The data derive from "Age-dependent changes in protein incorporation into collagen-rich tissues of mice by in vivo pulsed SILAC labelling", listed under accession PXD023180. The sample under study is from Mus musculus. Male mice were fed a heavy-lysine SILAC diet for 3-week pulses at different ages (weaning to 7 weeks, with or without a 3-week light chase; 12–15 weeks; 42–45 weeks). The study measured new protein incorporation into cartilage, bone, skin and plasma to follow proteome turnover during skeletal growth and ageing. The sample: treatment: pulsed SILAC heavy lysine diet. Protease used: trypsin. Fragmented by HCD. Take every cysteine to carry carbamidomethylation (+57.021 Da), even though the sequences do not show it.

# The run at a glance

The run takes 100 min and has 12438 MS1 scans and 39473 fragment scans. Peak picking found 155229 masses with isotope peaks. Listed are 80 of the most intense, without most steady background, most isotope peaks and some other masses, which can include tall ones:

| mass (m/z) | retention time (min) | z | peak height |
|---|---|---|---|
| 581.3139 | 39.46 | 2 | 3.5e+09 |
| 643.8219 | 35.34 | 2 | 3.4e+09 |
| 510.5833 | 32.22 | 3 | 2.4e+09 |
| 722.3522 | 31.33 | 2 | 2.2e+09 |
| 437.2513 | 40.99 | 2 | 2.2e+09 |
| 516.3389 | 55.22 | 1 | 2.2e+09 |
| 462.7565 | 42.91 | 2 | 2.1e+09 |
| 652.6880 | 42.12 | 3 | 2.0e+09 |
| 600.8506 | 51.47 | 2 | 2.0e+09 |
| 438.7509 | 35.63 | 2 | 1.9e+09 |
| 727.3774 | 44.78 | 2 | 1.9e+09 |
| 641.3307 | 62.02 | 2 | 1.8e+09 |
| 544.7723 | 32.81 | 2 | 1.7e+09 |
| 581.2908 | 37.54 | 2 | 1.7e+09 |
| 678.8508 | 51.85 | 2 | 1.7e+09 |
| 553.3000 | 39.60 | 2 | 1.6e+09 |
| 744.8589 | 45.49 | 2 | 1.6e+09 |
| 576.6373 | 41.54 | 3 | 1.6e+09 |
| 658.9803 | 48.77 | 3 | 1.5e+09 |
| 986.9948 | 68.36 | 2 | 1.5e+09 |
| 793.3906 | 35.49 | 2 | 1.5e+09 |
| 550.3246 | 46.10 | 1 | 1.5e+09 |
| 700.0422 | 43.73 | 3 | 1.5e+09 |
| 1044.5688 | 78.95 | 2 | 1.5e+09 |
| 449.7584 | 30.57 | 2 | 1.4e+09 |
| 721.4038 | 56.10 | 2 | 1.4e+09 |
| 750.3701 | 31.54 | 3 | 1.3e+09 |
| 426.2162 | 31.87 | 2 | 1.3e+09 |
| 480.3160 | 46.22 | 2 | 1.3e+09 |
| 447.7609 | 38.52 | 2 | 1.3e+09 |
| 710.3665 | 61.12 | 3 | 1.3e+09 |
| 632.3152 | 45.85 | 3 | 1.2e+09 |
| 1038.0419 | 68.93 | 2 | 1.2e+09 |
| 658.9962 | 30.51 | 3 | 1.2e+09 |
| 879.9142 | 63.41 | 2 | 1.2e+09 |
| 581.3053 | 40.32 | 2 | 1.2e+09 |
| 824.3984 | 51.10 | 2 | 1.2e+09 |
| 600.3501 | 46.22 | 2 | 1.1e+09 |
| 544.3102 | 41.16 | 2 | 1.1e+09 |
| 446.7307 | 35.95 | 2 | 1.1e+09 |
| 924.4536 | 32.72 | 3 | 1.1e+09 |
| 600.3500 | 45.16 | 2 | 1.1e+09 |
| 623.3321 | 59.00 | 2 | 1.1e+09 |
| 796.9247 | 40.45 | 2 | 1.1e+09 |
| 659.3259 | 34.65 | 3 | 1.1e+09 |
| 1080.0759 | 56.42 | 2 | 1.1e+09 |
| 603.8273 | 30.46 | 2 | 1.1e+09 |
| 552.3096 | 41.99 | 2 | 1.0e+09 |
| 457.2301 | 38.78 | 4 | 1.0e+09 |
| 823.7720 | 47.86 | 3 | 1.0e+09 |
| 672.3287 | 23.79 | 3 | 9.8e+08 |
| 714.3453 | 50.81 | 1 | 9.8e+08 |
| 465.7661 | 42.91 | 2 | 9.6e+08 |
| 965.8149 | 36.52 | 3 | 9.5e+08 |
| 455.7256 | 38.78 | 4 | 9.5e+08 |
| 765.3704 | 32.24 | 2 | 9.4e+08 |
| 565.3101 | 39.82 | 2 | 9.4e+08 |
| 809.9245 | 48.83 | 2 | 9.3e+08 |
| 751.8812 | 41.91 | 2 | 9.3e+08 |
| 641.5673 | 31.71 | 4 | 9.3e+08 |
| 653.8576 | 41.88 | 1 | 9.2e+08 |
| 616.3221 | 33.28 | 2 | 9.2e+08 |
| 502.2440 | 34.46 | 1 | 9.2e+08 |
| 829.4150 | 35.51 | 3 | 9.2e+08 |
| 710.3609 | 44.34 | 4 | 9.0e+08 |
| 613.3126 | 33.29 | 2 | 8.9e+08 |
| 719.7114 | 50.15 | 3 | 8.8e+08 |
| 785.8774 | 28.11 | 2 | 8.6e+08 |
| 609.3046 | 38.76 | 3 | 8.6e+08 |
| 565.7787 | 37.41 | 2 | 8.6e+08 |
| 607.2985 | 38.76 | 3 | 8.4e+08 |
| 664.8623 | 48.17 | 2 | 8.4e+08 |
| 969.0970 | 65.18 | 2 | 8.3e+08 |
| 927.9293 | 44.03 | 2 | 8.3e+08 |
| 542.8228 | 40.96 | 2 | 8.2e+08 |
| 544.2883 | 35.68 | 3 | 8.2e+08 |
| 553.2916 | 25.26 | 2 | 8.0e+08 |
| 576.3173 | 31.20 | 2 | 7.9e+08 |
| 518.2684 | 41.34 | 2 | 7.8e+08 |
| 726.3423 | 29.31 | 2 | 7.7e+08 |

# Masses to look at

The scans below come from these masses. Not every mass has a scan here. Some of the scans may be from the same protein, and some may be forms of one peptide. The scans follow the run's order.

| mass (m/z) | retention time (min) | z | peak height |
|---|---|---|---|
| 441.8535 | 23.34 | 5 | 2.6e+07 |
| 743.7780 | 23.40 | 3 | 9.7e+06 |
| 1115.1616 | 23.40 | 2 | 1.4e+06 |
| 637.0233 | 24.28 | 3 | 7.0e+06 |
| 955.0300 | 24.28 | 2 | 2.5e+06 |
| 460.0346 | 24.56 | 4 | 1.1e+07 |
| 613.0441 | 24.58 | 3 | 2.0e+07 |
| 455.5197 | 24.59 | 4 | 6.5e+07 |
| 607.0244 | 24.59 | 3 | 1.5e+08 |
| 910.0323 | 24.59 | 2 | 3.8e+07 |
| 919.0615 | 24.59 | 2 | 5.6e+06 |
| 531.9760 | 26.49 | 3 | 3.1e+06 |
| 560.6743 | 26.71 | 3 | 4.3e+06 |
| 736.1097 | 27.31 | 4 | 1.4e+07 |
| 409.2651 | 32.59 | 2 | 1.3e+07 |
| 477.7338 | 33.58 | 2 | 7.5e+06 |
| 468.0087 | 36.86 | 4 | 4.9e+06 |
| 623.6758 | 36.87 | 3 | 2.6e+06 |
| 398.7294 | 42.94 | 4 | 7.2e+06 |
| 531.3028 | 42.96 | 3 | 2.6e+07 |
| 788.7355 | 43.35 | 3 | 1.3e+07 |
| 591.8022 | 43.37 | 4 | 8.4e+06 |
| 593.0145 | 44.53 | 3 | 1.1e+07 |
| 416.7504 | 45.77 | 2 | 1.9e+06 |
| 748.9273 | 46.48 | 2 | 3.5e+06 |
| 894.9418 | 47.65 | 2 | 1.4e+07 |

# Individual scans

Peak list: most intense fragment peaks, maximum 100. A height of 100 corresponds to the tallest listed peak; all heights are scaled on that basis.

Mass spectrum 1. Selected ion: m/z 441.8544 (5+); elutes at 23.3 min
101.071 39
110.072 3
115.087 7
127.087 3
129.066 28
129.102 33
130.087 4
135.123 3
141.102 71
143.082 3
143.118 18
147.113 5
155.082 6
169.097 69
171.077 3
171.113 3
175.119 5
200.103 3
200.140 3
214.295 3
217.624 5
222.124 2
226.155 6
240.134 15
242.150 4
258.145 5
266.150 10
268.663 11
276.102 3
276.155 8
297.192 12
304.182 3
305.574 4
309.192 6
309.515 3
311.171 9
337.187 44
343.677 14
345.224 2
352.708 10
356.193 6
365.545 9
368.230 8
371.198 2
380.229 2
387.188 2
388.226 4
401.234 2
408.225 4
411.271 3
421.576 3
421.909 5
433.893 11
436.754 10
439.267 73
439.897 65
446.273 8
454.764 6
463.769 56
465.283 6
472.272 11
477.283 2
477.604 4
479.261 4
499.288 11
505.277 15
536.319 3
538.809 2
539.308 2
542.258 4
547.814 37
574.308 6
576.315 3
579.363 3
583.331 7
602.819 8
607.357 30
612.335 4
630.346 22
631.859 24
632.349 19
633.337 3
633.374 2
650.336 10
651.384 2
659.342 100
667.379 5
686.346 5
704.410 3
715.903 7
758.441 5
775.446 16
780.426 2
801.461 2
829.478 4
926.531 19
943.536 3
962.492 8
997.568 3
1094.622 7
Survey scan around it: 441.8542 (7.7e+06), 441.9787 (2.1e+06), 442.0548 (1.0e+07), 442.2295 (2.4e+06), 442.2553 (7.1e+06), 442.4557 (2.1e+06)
Best hit: KPAAAPAPAPAPAPAPAKPKEEK, 0.99
From: Myosin light chain 1/3, skeletal muscle isoform (Myl1, P05977)
Identified fragments: 147.113 -> y1, 276.155 -> y2, 630.346 -> y5, 758.441 -> y6, 829.478 -> y7, 926.531 -> y8, 463.769 -> y8^2+, 309.515 -> y8^3+, 997.568 -> y9, 499.288 -> y9^2+, 1094.622 -> y10, 547.814 -> y10^2+, 365.545 -> y10^3+, 583.331 -> y11^2+, 631.859 -> y12^2+, 421.576 -> y12^3+, 667.379 -> y13^2+, 715.903 -> y14^2+, 477.604 -> y14^3+, 226.155 -> b2, 297.192 -> b3, 368.230 -> b4, 439.267 -> b5, 536.319 -> b6, 268.663 -> b6^2+, 607.357 -> b7, 304.182 -> b7^2+, 704.410 -> b8, 352.708 -> b8^2+, 775.446 -> b9, 388.226 -> b9^2+, 436.754 -> b10^2+, 943.536 -> b11, 472.272 -> b11^2+, 129.102 -> y1-18, 130.087 -> y1-17, 258.145 -> y2-18, 387.188 -> y3-18, 612.335 -> y5-18, 454.764 -> y8-18^2+, 538.809 -> y10-18^2+, 411.271 -> a5, 579.363 -> a7, 240.134 -> int. PAA, 266.150 -> int. PAP, 311.171 -> int. PAAA, 337.187 -> int. APAP, 408.225 -> int. PAAAP, 465.283 -> int. PAPAK, 479.261 -> int. PAAAPA, 505.277 -> int. PAPAPA, 651.384 -> int. PAKPKE, 539.308 -> y10-18^2+ M+1

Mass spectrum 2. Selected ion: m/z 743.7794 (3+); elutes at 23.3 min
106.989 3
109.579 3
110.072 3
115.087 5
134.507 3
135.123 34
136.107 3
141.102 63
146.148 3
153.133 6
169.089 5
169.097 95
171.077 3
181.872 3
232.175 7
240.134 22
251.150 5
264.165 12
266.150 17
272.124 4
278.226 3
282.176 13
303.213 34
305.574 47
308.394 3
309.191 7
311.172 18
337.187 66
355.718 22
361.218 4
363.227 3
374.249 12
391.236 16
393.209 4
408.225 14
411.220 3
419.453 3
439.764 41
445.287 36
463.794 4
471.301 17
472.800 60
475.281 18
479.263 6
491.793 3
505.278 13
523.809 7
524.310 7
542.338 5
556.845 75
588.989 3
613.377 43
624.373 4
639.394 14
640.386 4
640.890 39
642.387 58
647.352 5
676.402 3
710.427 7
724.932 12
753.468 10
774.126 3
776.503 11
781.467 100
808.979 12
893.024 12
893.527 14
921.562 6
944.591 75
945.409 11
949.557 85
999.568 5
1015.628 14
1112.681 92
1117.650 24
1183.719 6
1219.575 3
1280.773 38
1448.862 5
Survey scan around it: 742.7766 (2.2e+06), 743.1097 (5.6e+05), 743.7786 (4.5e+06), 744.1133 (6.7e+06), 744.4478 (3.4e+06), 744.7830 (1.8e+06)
Best hit: K(+6)PAAAPAPAPAPAPAPAK(+6)PK(+6)EEK(+6), 0.99
From: Myosin light chain 1/3, skeletal muscle isoform (Myl1, P05977)
Identified fragments: 153.133 -> y1, 282.176 -> y2, 411.220 -> y3, 642.387 -> y5, 776.503 -> y6, 944.591 -> y8, 472.800 -> y8^2+, 1015.628 -> y9, 1112.681 -> y10, 556.845 -> y10^2+, 1183.719 -> y11, 1280.773 -> y12, 640.890 -> y12^2+, 676.402 -> y13^2+, 1448.862 -> y14, 724.932 -> y14^2+, 808.979 -> y16^2+, 893.024 -> y18^2+, 232.175 -> b2, 303.213 -> b3, 374.249 -> b4, 445.287 -> b5, 542.338 -> b6, 613.377 -> b7, 710.427 -> b8, 355.718 -> b8^2+, 781.467 -> b9, 391.236 -> b9^2+, 439.764 -> b10^2+, 949.557 -> b11, 475.281 -> b11^2+, 523.809 -> b12^2+, 1117.650 -> b13, 135.123 -> y1-18, 136.107 -> y1-17, 264.165 -> y2-18, 393.209 -> y3-18, 624.373 -> y5-18, 463.794 -> y8-18^2+, 753.468 -> a9, 921.562 -> a11, 141.102 -> int. PA-28, 169.097 -> int. PA, 240.134 -> int. PAA, 266.150 -> int. PAP, 311.172 -> int. PAAA, 337.187 -> int. APAP, 361.218 -> int. PK(+6)E, 408.225 -> int. PAAAP, 471.301 -> int. PAPAK(+6), 479.263 -> int. PAAAPA, 505.278 -> int. PAPAPA, 524.310 -> b12^2+ M+1, 893.527 -> y18^2+ M+1

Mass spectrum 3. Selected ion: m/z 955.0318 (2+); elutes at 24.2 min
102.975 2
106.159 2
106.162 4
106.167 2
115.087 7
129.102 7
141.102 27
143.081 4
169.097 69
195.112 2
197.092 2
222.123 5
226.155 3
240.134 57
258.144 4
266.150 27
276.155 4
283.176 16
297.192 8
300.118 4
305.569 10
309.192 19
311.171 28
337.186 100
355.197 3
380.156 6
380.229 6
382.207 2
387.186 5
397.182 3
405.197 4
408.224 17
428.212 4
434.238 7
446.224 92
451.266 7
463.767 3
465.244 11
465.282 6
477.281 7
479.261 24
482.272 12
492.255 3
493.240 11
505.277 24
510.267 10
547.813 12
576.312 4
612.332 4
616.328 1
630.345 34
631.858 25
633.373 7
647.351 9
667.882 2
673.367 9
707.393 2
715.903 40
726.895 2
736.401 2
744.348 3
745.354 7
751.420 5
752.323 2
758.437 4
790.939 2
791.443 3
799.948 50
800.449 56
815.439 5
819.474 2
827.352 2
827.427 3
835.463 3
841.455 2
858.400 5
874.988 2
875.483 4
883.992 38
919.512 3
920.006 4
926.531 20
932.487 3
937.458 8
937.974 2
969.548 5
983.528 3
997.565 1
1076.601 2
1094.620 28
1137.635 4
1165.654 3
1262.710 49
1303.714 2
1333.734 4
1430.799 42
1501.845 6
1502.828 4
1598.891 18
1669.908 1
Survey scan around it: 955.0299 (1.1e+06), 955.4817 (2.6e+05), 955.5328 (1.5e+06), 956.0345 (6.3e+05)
Against scan 1, this peptide measures about 296.19 Da lighter. Recurring here: that scan's y5, y6, y8, y9, y10, y10^2+, y12^2+ and y14^2+. Shifted by that mass: scan 1's b5 to 143.081 (b2 here), b6 to 240.134 (b3 here), b7 to 311.171 (b4 here), b8 to 408.224 (b5 here), b9 to 479.261 (b6 here).
Best hit: AAPAPAPAPAPAPAKPKEEK, 0.99
From: Myosin light chain 1/3, skeletal muscle isoform (Myl1, P05977)
Identified fragments: 276.155 -> y2, 405.197 -> y3, 630.345 -> y5, 758.437 -> y6, 926.531 -> y8, 997.565 -> y9, 1094.620 -> y10, 547.813 -> y10^2+, 1165.654 -> y11, 1262.710 -> y12, 631.858 -> y12^2+, 1333.734 -> y13, 1430.799 -> y14, 715.903 -> y14^2+, 1501.845 -> y15, 751.420 -> y15^2+, 1598.891 -> y16, 799.948 -> y16^2+, 835.463 -> y17^2+, 883.992 -> y18^2+, 919.512 -> y19^2+, 143.081 -> b2, 240.134 -> b3, 311.171 -> b4, 408.224 -> b5, 479.261 -> b6, 576.312 -> b7, 647.351 -> b8, 815.439 -> b10, 983.528 -> b12, 129.102 -> y1-18, 258.144 -> y2-18, 387.186 -> y3-18, 612.332 -> y5-18, 1076.601 -> y10-18, 707.393 -> y14-17^2+, 790.939 -> y16-18^2+, 874.988 -> y18-18^2+, 875.483 -> y18-17^2+, 222.123 -> b3-18, 115.087 -> a2, 283.176 -> a4, 380.229 -> a5, 451.266 -> a6, 141.102 -> int. AP-28, 169.097 -> int. AP, 226.155 -> int. KP, 266.150 -> int. PAP, 297.192 -> int. PAK, 337.186 -> int. APAP, 355.197 -> int. PKE, 434.238 -> int. PAPAP, 465.282 -> int. PAPAK, 505.277 -> int. PAPAPA, 791.443 -> y16-18^2+ M+1, 800.449 -> y16^2+ M+1, 920.006 -> y19^2+ M+1

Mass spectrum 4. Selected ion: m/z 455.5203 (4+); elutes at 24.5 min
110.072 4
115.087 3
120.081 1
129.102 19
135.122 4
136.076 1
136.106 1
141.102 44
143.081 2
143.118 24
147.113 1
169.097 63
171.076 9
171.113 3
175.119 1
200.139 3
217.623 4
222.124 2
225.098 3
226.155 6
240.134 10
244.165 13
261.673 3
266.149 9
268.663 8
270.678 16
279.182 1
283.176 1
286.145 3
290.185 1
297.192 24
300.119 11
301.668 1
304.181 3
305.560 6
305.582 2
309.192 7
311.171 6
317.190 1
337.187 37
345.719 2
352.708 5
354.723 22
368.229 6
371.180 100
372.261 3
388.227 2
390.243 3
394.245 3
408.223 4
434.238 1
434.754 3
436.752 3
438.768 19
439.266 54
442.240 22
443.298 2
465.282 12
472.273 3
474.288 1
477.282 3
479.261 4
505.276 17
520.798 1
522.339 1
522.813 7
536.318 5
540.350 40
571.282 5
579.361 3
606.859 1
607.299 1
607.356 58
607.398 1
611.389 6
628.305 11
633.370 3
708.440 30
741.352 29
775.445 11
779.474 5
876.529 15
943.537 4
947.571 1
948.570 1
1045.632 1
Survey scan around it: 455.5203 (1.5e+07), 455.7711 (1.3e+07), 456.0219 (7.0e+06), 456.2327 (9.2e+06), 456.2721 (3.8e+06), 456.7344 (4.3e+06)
Against scan 1, this peptide measures about 386.18 Da lighter. Recurring here: scan 1's b7^2+, b8^2+, b9, b9^2+, b10^2+, b11, b11^2+ and y1. Moved by the same mass, divided by the ion's charge: scan 1's y5 to 244.165 (y2 here), y6 to 372.261 (y3 here), y7 to 443.298 (y4 here), y8 to 540.350 (y5 here), y8^2+ to 270.678 (y5^2+ here).
Best hit: KPAAAPAPAPAPAPAPAKPK, 0.99
From: Myosin light chain 1/3, skeletal muscle isoform (Myl1, P05977)
Identified fragments: 147.113 -> y1, 244.165 -> y2, 372.261 -> y3, 443.298 -> y4, 540.350 -> y5, 270.678 -> y5^2+, 611.389 -> y6, 708.440 -> y7, 354.723 -> y7^2+, 779.474 -> y8, 390.243 -> y8^2+, 876.529 -> y9, 438.768 -> y9^2+, 947.571 -> y10, 474.288 -> y10^2+, 522.813 -> y11^2+, 606.859 -> y13^2+, 226.155 -> b2, 297.192 -> b3, 368.229 -> b4, 439.266 -> b5, 536.318 -> b6, 268.663 -> b6^2+, 607.356 -> b7, 304.181 -> b7^2+, 352.708 -> b8^2+, 775.445 -> b9, 388.227 -> b9^2+, 436.752 -> b10^2+, 943.537 -> b11, 472.273 -> b11^2+, 520.798 -> b12^2+, 129.102 -> y1-18, 279.182 -> b3-18, 579.361 -> a7, 115.087 -> int. AA-28, 141.102 -> int. PA-28, 143.081 -> int. AA, 169.097 -> int. PA, 200.139 -> int. AK, 240.134 -> int. PAA, 266.149 -> int. PAP, 311.171 -> int. PAAA, 337.187 -> int. APAP, 394.245 -> int. PAKP, 408.223 -> int. PAAAP, 434.238 -> int. PAPAP, 465.282 -> int. PAPAK, 479.261 -> int. PAAAPA, 505.276 -> int. PAPAPA, 948.570 -> y10 M+1

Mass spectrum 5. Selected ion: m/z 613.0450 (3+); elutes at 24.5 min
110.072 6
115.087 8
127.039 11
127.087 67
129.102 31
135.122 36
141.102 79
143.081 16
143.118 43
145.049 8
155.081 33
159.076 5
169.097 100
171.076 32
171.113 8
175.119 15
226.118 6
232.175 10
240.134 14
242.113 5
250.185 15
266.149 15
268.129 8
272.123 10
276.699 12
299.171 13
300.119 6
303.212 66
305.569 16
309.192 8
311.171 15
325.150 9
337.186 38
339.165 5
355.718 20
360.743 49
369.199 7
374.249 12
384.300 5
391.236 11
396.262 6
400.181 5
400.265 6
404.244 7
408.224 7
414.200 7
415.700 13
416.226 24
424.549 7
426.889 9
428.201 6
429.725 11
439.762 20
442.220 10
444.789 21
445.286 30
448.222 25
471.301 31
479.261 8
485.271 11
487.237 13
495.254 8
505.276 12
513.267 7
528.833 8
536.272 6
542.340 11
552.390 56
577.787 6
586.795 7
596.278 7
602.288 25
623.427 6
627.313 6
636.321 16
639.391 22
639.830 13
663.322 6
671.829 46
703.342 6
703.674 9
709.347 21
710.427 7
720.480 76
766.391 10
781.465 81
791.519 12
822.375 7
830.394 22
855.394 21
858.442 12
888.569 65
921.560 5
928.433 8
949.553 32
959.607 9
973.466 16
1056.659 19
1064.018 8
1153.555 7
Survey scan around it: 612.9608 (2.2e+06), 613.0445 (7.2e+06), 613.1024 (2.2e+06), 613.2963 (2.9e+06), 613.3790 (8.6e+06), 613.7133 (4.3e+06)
Against scan 2, the neutral mass is about 392.20 Da lighter. The peaks in common include scan 2's b5, b6, b8, b8^2+, b9, b9^2+, b10^2+ and b11. Shifted by that mass, divided by the ion's charge: that scan's y5 to 250.185 (y2 here), y6 to 384.300 (y3 here), y8 to 552.390 (y5 here), y8^2+ to 276.699 (y5^2+ here), y9 to 623.427 (y6 here).
Best hit: K(+6)PAAAPAPAPAPAPAPAK(+6)PK(+6), 0.99
From: Myosin light chain 1/3, skeletal muscle isoform (Myl1, P05977)
Identified fragments: 250.185 -> y2, 384.300 -> y3, 552.390 -> y5, 276.699 -> y5^2+, 623.427 -> y6, 720.480 -> y7, 360.743 -> y7^2+, 791.519 -> y8, 396.262 -> y8^2+, 888.569 -> y9, 444.789 -> y9^2+, 959.607 -> y10, 1056.659 -> y11, 528.833 -> y11^2+, 232.175 -> b2, 303.212 -> b3, 374.249 -> b4, 445.286 -> b5, 542.340 -> b6, 710.427 -> b8, 355.718 -> b8^2+, 781.465 -> b9, 391.236 -> b9^2+, 439.762 -> b10^2+, 949.553 -> b11, 135.122 -> y1-18, 921.560 -> a11, 240.134 -> int. PAA, 266.149 -> int. PAP, 311.171 -> int. PAAA, 337.186 -> int. APAP, 400.265 -> int. PAK(+6)P, 408.224 -> int. PAAAP, 471.301 -> int. PAPAK(+6), 479.261 -> int. PAAAPA, 505.276 -> int. PAPAPA

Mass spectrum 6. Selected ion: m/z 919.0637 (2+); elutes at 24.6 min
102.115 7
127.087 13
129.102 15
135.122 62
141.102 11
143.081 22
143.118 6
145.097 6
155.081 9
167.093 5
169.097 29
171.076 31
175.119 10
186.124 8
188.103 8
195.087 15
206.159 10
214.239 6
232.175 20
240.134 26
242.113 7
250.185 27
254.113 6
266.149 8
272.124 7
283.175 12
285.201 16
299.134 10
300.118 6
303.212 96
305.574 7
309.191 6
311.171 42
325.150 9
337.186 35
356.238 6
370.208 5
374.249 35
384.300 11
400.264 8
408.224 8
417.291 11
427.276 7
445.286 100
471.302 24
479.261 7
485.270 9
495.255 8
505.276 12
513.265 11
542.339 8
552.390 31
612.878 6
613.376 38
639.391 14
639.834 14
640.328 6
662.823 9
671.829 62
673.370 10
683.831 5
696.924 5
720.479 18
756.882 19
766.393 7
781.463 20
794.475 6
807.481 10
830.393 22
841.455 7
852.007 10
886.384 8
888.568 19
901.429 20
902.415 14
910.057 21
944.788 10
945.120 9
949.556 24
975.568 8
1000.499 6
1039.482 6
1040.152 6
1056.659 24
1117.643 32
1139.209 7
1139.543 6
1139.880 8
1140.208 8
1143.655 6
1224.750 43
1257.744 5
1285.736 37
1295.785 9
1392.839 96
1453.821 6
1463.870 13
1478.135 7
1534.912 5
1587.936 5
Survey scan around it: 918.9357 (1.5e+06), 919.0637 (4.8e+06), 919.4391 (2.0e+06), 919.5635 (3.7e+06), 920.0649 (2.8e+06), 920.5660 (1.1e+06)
The same neutral mass as scan 5, in a different charge state and at about the same time. Shared peaks include that scan's b9, b11, y2, y3, y5, y7, y9 and y11.
Best hit: K(+6)PAAAPAPAPAPAPAPAK(+6)PK(+6), 0.99
From: Myosin light chain 1/3, skeletal muscle isoform (Myl1, P05977)
Identified fragments: 250.185 -> y2, 384.300 -> y3, 552.390 -> y5, 720.479 -> y7, 888.568 -> y9, 1056.659 -> y11, 1224.750 -> y13, 612.878 -> y13^2+, 1295.785 -> y14, 1392.839 -> y15, 696.924 -> y15^2+, 1463.870 -> y16, 1534.912 -> y17, 852.007 -> y19^2+, 232.175 -> b2, 303.212 -> b3, 374.249 -> b4, 445.286 -> b5, 542.339 -> b6, 613.376 -> b7, 781.463 -> b9, 949.556 -> b11, 1117.643 -> b13, 1285.736 -> b15, 1453.821 -> b17, 1587.936 -> b18, 794.475 -> b18^2+, 135.122 -> y1-18, 285.201 -> b3-18, 356.238 -> b4-18, 427.276 -> b5-18, 417.291 -> a5, 1257.744 -> a15, 910.057 -> precursor-18^2+, 141.102 -> int. PA-28, 143.081 -> int. AA, 169.097 -> int. PA, 206.159 -> int. AK(+6), 240.134 -> int. PAA, 266.149 -> int. PAP, 311.171 -> int. PAAA, 337.186 -> int. APAP, 400.264 -> int. PAK(+6)P, 408.224 -> int. PAAAP, 471.302 -> int. PAPAK(+6), 479.261 -> int. PAAAPA, 505.276 -> int. PAPAPA

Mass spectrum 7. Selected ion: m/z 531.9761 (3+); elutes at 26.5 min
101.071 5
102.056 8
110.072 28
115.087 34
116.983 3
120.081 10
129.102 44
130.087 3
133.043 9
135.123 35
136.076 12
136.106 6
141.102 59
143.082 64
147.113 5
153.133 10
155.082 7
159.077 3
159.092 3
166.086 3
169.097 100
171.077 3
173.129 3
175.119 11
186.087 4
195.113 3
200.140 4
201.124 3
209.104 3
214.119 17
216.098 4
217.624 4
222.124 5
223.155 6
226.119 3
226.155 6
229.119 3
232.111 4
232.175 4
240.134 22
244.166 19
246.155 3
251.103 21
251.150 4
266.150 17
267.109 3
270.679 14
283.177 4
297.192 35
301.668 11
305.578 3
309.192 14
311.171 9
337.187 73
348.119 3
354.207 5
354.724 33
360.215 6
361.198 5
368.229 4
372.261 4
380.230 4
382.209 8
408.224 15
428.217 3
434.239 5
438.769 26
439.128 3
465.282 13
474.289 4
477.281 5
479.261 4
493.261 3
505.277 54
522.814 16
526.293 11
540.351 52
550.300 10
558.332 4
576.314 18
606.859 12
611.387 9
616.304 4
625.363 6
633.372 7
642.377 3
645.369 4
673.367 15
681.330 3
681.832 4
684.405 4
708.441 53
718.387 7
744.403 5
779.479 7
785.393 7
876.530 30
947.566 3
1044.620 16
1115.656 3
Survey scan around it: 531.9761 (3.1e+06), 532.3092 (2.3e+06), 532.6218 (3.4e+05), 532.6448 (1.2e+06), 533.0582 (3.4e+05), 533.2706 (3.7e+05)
Against scan 4, this peptide measures about 225.15 Da lighter. Recurring here: that scan's y7^2+, y8, y9, y9^2+, y10, y10^2+, y11^2+ and y13^2+. Moved by the same mass: scan 4's b4 to 143.082 (b2 here), b5 to 214.119 (b3 here), b6 to 311.171 (b4 here), b7 to 382.209 (b5 here), b9 to 550.300 (b7 here).
Best hit: AAAPAPAPAPAPAPAKPK, 0.99
From: Myosin light chain 1/3, skeletal muscle isoform (Myl1, P05977)
Identified fragments: 147.113 -> y1, 244.166 -> y2, 372.261 -> y3, 540.351 -> y5, 270.679 -> y5^2+, 611.387 -> y6, 708.441 -> y7, 354.724 -> y7^2+, 779.479 -> y8, 876.530 -> y9, 438.769 -> y9^2+, 947.566 -> y10, 474.289 -> y10^2+, 1044.620 -> y11, 522.814 -> y11^2+, 1115.656 -> y12, 558.332 -> y12^2+, 606.859 -> y13^2+, 642.377 -> y14^2+, 143.082 -> b2, 214.119 -> b3, 311.171 -> b4, 382.209 -> b5, 479.261 -> b6, 550.300 -> b7, 718.387 -> b9, 129.102 -> y1-18, 130.087 -> y1-17, 226.155 -> y2-18, 115.087 -> a2, 283.177 -> a4, 240.134 -> int. AAP, 266.150 -> int. PAP, 297.192 -> int. PAK, 337.187 -> int. APAP, 368.229 -> int. APAK, 434.239 -> int. PAPAP, 465.282 -> int. PAPAK, 505.277 -> int. PAPAPA

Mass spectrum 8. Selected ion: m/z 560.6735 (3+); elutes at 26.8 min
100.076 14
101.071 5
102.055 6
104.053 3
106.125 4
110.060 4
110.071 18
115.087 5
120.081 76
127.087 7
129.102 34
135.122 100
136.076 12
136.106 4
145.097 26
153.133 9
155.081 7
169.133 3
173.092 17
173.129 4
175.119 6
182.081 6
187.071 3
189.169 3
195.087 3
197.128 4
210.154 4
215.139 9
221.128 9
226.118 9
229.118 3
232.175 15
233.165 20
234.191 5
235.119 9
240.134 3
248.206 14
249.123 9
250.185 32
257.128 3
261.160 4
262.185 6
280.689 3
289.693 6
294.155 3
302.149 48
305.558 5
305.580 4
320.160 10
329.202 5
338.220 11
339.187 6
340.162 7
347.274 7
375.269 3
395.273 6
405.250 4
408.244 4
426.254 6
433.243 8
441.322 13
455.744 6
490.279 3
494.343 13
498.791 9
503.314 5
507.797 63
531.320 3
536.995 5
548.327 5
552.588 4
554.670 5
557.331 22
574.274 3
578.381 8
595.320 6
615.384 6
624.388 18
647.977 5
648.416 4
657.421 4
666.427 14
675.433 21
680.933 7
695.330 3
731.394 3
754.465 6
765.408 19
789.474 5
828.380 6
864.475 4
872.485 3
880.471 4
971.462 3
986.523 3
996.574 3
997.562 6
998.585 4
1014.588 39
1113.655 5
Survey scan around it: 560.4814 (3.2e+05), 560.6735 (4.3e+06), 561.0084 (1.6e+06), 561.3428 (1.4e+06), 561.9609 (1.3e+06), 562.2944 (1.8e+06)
Best hit: ATFIK(+6)VPQNPHGK(+6)PK(+6), 0.99
From: Nucleolin (Ncl, P09405)
Identified fragments: 153.133 -> y1, 250.185 -> y2, 441.322 -> y4, 578.381 -> y5, 289.693 -> y5^2+, 675.433 -> y6, 338.220 -> y6^2+, 789.474 -> y7, 1014.588 -> y9, 507.797 -> y9^2+, 1113.655 -> y10, 557.331 -> y10^2+, 624.388 -> y11^2+, 680.933 -> y12^2+, 754.465 -> y13^2+, 503.314 -> y13^3+, 536.995 -> y14^3+, 173.092 -> b2, 320.160 -> b3, 433.243 -> b4, 666.427 -> b6, 135.122 -> y1-18, 136.106 -> y1-17, 232.175 -> y2-18, 997.562 -> y9-17, 155.081 -> b2-18, 302.149 -> b3-18, 648.416 -> b6-18, 145.097 -> a2, 405.250 -> a4, 554.670 -> precursor-18^3+, 169.133 -> int. VP-28, 195.087 -> int. HG, 197.128 -> int. VP, 221.128 -> int. TF-28, 226.118 -> int. PQ, 233.165 -> int. FI-28, 234.191 -> int. K(+6)V, 235.119 -> int. PH, 248.206 -> int. IK(+6), 249.123 -> int. TF, 261.160 -> int. FI, 329.202 -> int. HGK(+6), 340.162 -> int. PQN, 347.274 -> int. IK(+6)V, 395.273 -> int. FIK(+6), 426.254 -> int. PHGK(+6), 494.343 -> int. FIK(+6)V, 574.274 -> int. PQNPH, 101.071 -> imm. Q, 110.071 -> imm. H, 120.081 -> imm. F

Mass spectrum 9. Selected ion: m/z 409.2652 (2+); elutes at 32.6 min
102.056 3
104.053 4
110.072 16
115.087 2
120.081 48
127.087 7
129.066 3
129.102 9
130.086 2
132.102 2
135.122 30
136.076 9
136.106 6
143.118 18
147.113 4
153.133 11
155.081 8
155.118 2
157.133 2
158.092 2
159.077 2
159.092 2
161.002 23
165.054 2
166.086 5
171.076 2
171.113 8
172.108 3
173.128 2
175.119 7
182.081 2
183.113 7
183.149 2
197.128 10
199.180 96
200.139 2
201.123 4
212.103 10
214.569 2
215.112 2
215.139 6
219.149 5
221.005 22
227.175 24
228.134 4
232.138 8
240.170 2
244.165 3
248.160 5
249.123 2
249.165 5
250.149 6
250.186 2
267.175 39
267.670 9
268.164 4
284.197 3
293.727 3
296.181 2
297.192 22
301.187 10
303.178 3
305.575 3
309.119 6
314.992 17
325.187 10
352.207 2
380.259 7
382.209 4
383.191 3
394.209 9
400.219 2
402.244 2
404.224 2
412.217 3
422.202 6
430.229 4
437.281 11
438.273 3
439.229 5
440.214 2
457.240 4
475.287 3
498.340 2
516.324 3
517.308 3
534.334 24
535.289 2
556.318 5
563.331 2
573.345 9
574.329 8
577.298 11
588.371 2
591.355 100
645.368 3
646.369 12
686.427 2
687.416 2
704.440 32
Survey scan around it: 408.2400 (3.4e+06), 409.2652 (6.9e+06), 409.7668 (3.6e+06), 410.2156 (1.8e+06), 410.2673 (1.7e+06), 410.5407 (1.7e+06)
Best hit: ILGPGLNK(+6), 0.99
From: Large ribosomal subunit protein uL1 (Rpl10a, P53026)
Identified fragments: 153.133 -> y1, 267.175 -> y2, 380.259 -> y3, 437.281 -> y4, 534.334 -> y5, 267.670 -> y5^2+, 591.355 -> y6, 296.181 -> y6^2+, 704.440 -> y7, 227.175 -> b2, 284.197 -> b3, 438.273 -> b5, 135.122 -> y1-18, 136.106 -> y1-17, 249.165 -> y2-18, 250.149 -> y2-17, 517.308 -> y5-17, 574.329 -> y6-17, 687.416 -> y7-17, 199.180 -> a2, 127.087 -> int. GP-28, 143.118 -> int. LG-28, 155.081 -> int. GP, 171.113 -> int. LG, 200.139 -> int. LN-28, 212.103 -> int. GPG, 228.134 -> int. LN, 268.164 -> int. LGP, 325.187 -> int. LGPG, 382.209 -> int. PGLN

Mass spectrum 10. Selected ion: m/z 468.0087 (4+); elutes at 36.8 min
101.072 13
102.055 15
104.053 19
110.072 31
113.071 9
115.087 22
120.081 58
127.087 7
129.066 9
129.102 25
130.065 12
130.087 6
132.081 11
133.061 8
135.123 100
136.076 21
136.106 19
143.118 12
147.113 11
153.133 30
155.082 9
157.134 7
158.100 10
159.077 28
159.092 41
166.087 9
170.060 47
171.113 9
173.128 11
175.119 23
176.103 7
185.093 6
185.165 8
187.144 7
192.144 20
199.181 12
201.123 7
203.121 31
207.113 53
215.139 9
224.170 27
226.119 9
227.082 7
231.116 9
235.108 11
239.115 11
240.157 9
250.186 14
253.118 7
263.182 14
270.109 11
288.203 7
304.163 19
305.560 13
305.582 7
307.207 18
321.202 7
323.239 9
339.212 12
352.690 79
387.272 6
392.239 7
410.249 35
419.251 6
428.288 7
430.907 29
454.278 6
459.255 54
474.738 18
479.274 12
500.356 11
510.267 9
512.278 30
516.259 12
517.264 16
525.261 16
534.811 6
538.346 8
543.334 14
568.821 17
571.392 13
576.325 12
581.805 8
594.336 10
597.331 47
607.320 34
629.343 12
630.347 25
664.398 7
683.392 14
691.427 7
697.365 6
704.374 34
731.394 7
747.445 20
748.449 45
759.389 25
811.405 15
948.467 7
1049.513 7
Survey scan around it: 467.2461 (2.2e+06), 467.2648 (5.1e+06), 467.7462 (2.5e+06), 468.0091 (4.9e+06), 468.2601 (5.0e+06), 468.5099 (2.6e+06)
Best hit: AGK(+6)FPSLLTHNENMVAK(+6), 0.99
From: Large ribosomal subunit protein uL1 (Rpl10a, P53026)
Identified fragments: 153.133 -> y1, 224.170 -> y2, 323.239 -> y3, 454.278 -> y4, 697.365 -> y6, 811.405 -> y7, 948.467 -> y8, 474.738 -> y8^2+, 1049.513 -> y9, 525.261 -> y9^2+, 581.805 -> y10^2+, 129.066 -> b2, 263.182 -> b3, 410.249 -> b4, 594.336 -> b6, 516.259 -> b14^3+, 135.123 -> y1-18, 136.106 -> y1-17, 629.343 -> y11-18^2+, 392.239 -> b4-18, 576.325 -> b6-18, 101.072 -> a2, 339.212 -> int. GK(+6)F, 102.055 -> imm. E, 104.053 -> imm. M, 110.072 -> imm. H, 120.081 -> imm. F

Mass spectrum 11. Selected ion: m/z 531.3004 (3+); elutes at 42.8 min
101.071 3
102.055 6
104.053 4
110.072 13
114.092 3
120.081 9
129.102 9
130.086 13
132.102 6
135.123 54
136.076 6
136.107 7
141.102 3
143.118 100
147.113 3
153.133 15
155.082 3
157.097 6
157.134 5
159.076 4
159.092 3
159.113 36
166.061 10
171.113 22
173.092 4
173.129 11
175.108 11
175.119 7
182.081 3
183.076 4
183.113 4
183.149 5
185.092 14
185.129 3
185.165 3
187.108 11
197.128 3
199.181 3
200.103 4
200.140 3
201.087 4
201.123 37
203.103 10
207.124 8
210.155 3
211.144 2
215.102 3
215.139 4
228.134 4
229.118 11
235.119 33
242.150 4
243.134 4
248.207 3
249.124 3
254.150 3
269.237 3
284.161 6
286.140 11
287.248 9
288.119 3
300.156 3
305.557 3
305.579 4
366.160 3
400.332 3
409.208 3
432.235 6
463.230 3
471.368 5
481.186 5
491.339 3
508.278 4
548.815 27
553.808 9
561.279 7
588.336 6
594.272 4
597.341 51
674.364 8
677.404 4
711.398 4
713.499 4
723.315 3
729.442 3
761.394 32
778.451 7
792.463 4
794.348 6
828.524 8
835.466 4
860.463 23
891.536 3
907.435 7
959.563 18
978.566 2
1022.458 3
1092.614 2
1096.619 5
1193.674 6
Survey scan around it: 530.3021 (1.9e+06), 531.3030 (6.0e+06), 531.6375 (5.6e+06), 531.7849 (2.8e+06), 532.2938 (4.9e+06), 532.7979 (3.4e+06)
Best hit: AVDIPHMDIEALK(+6)K(+6), 0.99
From: Large ribosomal subunit protein uL1 (Rpl10a, P53026)
Identified fragments: 153.133 -> y1, 287.248 -> y2, 400.332 -> y3, 471.368 -> y4, 713.499 -> y6, 828.524 -> y7, 959.563 -> y8, 1096.619 -> y9, 548.815 -> y9^2+, 1193.674 -> y10, 597.341 -> y10^2+, 711.398 -> y12^2+, 171.113 -> b2, 286.140 -> b3, 135.123 -> y1-18, 136.107 -> y1-17, 269.237 -> y2-18, 588.336 -> y10-18^2+, 143.118 -> a2, 366.160 -> int. PHM, 463.230 -> int. DIPH, 481.186 -> int. PHMD, 594.272 -> int. PHMDI, 723.315 -> int. PHMDIE, 102.055 -> imm. E, 104.053 -> imm. M, 110.072 -> imm. H

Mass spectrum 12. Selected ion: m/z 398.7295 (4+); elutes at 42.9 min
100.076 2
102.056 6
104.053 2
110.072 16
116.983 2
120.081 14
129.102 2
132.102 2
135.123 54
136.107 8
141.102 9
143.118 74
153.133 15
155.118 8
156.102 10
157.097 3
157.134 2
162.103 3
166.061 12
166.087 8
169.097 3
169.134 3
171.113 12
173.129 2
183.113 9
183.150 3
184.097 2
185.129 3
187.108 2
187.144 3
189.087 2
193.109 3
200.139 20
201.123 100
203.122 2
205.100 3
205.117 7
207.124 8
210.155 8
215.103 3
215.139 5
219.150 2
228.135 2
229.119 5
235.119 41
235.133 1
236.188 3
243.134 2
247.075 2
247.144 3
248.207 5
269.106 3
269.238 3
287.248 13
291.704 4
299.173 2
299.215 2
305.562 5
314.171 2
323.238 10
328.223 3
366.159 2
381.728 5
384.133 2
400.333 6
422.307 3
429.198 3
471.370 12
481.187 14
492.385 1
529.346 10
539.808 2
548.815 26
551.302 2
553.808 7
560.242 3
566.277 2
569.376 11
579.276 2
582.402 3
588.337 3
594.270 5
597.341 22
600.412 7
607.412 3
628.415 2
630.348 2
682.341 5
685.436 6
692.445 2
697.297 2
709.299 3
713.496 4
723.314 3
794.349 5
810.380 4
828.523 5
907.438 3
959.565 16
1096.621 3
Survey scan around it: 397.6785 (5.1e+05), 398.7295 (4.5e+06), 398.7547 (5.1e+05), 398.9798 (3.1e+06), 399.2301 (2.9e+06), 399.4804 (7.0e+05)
Same neutral mass as scan 11, at another charge and at about the same time. The peaks in common include that scan's y3, y4, y6, y7, y8, y9, y9^2+ and y10^2+.
Best hit: AVDIPHMDIEALK(+6)K(+6), 0.99
From: Large ribosomal subunit protein uL1 (Rpl10a, P53026)
Identified fragments: 153.133 -> y1, 287.248 -> y2, 400.333 -> y3, 471.370 -> y4, 236.188 -> y4^2+, 600.412 -> y5, 713.496 -> y6, 828.523 -> y7, 959.565 -> y8, 1096.621 -> y9, 548.815 -> y9^2+, 597.341 -> y10^2+, 171.113 -> b2, 135.123 -> y1-18, 136.107 -> y1-17, 269.238 -> y2-18, 582.402 -> y5-18, 291.704 -> y5-18^2+, 539.808 -> y9-18^2+, 588.337 -> y10-18^2+, 143.118 -> a2, 314.171 -> int. IEA, 366.159 -> int. PHM, 384.133 -> int. HMD, 429.198 -> int. DIEA, 481.187 -> int. PHMD, 594.270 -> int. PHMDI, 723.314 -> int. PHMDIE, 102.056 -> imm. E, 104.053 -> imm. M, 110.072 -> imm. H

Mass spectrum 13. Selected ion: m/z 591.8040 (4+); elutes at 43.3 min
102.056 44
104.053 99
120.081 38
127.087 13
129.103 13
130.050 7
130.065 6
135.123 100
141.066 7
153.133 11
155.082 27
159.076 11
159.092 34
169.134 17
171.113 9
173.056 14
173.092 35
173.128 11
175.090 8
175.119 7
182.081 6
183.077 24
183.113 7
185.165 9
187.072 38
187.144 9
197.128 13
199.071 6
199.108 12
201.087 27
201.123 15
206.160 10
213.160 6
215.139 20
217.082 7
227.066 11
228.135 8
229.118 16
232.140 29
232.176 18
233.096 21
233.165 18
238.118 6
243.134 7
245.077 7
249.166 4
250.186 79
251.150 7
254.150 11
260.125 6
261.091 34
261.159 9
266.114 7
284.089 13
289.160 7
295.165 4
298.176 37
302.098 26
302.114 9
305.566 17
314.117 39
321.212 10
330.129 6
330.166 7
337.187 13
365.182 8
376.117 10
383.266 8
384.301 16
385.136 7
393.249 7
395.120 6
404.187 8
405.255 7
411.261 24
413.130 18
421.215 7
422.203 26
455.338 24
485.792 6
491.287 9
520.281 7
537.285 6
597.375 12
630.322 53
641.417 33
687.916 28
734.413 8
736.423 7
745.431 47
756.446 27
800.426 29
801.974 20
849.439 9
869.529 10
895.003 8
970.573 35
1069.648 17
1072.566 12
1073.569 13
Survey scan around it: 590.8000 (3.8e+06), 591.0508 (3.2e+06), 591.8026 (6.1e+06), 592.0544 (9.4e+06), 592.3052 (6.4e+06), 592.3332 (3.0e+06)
Best hit: EAMEDGEIDGNK(+6)VTLDWAK(+6)PK(+6), 0.99
From: Nucleolin (Ncl, P09405)
Identified fragments: 153.133 -> y1, 250.186 -> y2, 384.301 -> y3, 455.338 -> y4, 641.417 -> y5, 321.212 -> y5^2+, 756.446 -> y6, 869.529 -> y7, 970.573 -> y8, 485.792 -> y8^2+, 1069.648 -> y9, 687.916 -> y12^2+, 745.431 -> y13^2+, 801.974 -> y14^2+, 895.003 -> y16^2+, 201.087 -> b2, 135.123 -> y1-18, 232.176 -> y2-18, 736.423 -> y13-18^2+, 183.077 -> b2-18, 314.117 -> b3-18, 102.056 -> a1, 173.092 -> a2, 284.089 -> int. EDG-18, 302.098 -> int. EDG, 330.166 -> int. TLD, 376.117 -> int. MED, 405.255 -> int. GNK(+6)V, 421.215 -> int. DGNK(+6), 104.053 -> imm. M, 159.092 -> imm. W

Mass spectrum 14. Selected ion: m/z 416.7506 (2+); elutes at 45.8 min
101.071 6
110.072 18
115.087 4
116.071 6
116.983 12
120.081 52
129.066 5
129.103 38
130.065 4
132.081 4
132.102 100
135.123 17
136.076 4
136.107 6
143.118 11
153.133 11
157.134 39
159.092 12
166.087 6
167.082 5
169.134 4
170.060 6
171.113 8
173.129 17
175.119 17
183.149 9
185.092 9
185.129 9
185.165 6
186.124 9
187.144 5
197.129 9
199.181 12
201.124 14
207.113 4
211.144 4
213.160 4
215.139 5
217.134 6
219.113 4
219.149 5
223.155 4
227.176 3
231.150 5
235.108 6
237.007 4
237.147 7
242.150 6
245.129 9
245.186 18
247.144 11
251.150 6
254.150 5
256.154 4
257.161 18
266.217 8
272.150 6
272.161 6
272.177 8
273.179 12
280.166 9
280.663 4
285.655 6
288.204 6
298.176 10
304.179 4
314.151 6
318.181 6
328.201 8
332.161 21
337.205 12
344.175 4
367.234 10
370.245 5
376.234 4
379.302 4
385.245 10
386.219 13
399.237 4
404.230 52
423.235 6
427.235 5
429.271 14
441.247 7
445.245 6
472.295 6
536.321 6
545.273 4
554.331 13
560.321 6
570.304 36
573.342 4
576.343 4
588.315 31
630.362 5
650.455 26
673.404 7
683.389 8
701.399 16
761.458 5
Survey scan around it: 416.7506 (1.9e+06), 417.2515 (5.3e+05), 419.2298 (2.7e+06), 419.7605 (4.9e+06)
Best hit: AGKFPSLL, 0.98
From: Large ribosomal subunit protein uL1 (Rpl10a, P53026)
Identified fragments: 132.102 -> y1, 245.186 -> y2, 429.271 -> y4, 576.343 -> y5, 761.458 -> y7, 129.066 -> b2, 257.161 -> b3, 404.230 -> b4, 588.315 -> b6, 701.399 -> b7, 227.176 -> y2-18, 386.219 -> b4-18, 570.304 -> b6-18, 285.655 -> b6-18^2+, 683.389 -> b7-18, 101.071 -> a2, 376.234 -> a4, 560.321 -> a6, 673.404 -> a7, 280.166 -> int. PSL-18, 298.176 -> int. PSL, 314.151 -> int. FPS-18, 332.161 -> int. FPS, 445.245 -> int. FPSL, 120.081 -> imm. F

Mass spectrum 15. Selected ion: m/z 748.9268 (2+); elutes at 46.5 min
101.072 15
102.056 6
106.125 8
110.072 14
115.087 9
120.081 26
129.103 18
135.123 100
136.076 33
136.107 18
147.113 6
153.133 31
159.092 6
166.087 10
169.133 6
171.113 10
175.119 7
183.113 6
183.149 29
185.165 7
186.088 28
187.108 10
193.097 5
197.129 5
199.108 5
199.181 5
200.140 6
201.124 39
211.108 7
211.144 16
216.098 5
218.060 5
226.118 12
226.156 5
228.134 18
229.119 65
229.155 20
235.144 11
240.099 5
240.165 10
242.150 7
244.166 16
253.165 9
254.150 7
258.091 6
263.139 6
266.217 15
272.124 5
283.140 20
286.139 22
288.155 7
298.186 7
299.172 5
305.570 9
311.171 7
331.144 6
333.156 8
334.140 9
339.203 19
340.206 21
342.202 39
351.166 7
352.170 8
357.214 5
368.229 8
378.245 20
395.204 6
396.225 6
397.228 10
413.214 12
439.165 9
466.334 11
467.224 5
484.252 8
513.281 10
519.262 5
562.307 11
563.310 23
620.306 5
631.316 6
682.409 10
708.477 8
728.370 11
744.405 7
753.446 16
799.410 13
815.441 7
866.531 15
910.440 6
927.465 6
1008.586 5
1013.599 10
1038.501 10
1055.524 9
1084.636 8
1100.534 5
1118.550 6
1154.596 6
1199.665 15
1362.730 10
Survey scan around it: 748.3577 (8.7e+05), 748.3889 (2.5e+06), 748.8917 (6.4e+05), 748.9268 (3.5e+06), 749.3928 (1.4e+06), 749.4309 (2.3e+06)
Best hit: K(+6)YDAFLASESLIK(+6), 0.99
From: Large ribosomal subunit protein uL1 (Rpl10a, P53026)
Identified fragments: 153.133 -> y1, 266.217 -> y2, 466.334 -> y4, 682.409 -> y6, 753.446 -> y7, 866.531 -> y8, 1013.599 -> y9, 1084.636 -> y10, 1199.665 -> y11, 1362.730 -> y12, 298.186 -> b2, 413.214 -> b3, 484.252 -> b4, 631.316 -> b5, 744.405 -> b6, 815.441 -> b7, 1118.550 -> b10, 135.123 -> y1-18, 136.107 -> y1-17, 395.204 -> b3-18, 467.224 -> b4-17, 1100.534 -> b10-18, 334.140 -> int. DAF, 102.056 -> imm. E, 120.081 -> imm. F, 136.076 -> imm. Y

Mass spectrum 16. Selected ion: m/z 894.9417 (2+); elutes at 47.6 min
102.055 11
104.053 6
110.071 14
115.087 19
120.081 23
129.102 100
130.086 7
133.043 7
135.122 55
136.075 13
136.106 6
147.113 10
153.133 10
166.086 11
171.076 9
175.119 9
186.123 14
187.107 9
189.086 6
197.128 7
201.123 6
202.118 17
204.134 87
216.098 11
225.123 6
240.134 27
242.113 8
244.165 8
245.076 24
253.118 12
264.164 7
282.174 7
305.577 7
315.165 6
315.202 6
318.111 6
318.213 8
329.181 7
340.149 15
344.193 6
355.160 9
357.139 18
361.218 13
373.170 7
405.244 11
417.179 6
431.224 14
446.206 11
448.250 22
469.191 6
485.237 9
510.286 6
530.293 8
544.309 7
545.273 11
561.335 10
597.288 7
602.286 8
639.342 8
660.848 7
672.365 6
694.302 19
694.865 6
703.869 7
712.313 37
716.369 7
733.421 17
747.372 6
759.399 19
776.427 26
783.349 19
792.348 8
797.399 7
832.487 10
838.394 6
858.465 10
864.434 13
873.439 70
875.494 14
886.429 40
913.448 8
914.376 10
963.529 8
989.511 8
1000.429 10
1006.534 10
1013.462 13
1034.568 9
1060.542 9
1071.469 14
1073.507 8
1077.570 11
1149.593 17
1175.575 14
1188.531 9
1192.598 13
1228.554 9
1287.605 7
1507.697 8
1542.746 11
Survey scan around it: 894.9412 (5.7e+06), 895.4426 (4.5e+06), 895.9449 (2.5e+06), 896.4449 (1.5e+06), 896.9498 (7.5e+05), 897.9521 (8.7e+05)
Best hit: K(+6)FGYVDFESAEDLEK(+6), 0.85 / other, 0.15
From: Nucleolin (Ncl, P09405)
Identified fragments: 153.133 -> y1, 282.174 -> y2, 510.286 -> y4, 797.399 -> y7, 1073.507 -> y9, 1188.531 -> y10, 1287.605 -> y11, 716.369 -> b6, 1507.697 -> b13, 135.122 -> y1-18, 136.106 -> y1-17, 264.164 -> y2-18, 886.429 -> precursor-17^2+, 102.055 -> imm. E, 120.081 -> imm. F, 136.075 -> imm. Y

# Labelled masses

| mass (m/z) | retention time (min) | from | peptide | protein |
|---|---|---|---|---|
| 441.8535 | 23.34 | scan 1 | KPAAAPAPAPAPAPAPAKPKEEK | Myl1 |
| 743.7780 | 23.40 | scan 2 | K(+6)PAAAPAPAPAPAPAPAK(+6)PK(+6)EEK(+6) | Myl1 |
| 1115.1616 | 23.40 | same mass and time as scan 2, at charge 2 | K(+6)PAAAPAPAPAPAPAPAK(+6)PK(+6)EEK(+6) | Myl1 |
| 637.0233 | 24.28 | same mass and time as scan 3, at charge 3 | AAPAPAPAPAPAPAKPKEEK | Myl1 |
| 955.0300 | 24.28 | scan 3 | AAPAPAPAPAPAPAKPKEEK | Myl1 |
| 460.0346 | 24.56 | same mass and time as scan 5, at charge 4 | K(+6)PAAAPAPAPAPAPAPAK(+6)PK(+6) | Myl1 |
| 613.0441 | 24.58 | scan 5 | K(+6)PAAAPAPAPAPAPAPAK(+6)PK(+6) | Myl1 |
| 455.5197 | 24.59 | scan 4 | KPAAAPAPAPAPAPAPAKPK | Myl1 |
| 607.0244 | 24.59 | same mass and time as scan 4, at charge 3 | KPAAAPAPAPAPAPAPAKPK | Myl1 |
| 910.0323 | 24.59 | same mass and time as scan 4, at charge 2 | KPAAAPAPAPAPAPAPAKPK | Myl1 |
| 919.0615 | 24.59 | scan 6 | K(+6)PAAAPAPAPAPAPAPAK(+6)PK(+6) | Myl1 |
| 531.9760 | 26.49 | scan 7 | AAAPAPAPAPAPAPAKPK | Myl1 |
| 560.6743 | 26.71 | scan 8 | ATFIK(+6)VPQNPHGK(+6)PK(+6) | Ncl |
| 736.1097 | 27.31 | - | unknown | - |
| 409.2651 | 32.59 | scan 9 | ILGPGLNK(+6) | Rpl10a |
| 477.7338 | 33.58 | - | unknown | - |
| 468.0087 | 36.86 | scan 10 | AGK(+6)FPSLLTHNENMVAK(+6) | Rpl10a |
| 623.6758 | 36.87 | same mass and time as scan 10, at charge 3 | AGK(+6)FPSLLTHNENMVAK(+6) | Rpl10a |
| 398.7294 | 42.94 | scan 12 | AVDIPHMDIEALK(+6)K(+6) | Rpl10a |
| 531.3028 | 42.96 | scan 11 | AVDIPHMDIEALK(+6)K(+6) | Rpl10a |
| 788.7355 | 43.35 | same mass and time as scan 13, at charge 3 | EAMEDGEIDGNK(+6)VTLDWAK(+6)PK(+6) | Ncl |
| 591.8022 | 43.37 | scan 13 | EAMEDGEIDGNK(+6)VTLDWAK(+6)PK(+6) | Ncl |
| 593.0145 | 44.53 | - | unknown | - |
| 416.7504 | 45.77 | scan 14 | AGKFPSLL | Rpl10a |
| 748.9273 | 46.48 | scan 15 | K(+6)YDAFLASESLIK(+6) | Rpl10a |
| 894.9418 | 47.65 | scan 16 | K(+6)FGYVDFESAEDLEK(+6) | Ncl |

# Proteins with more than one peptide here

- Scans 1, 2, 3, 4, 5, 6 and 7: 4 peptides of Myosin light chain 1/3, skeletal muscle isoform (Myl1, P05977). These scans cover residues 9-31 of its 188 residues.
- Scans 8, 13 and 16: 3 peptides of Nucleolin (Ncl, P09405). These scans cover residues 350-364, 510-524 and 625-645 of its 707 residues.
- Scans 9, 10, 11, 12, 14 and 15: 5 peptides of Large ribosomal subunit protein uL1 (Rpl10a, P53026). These scans cover residues 79-92, 106-118 and 123-147 of its 217 residues.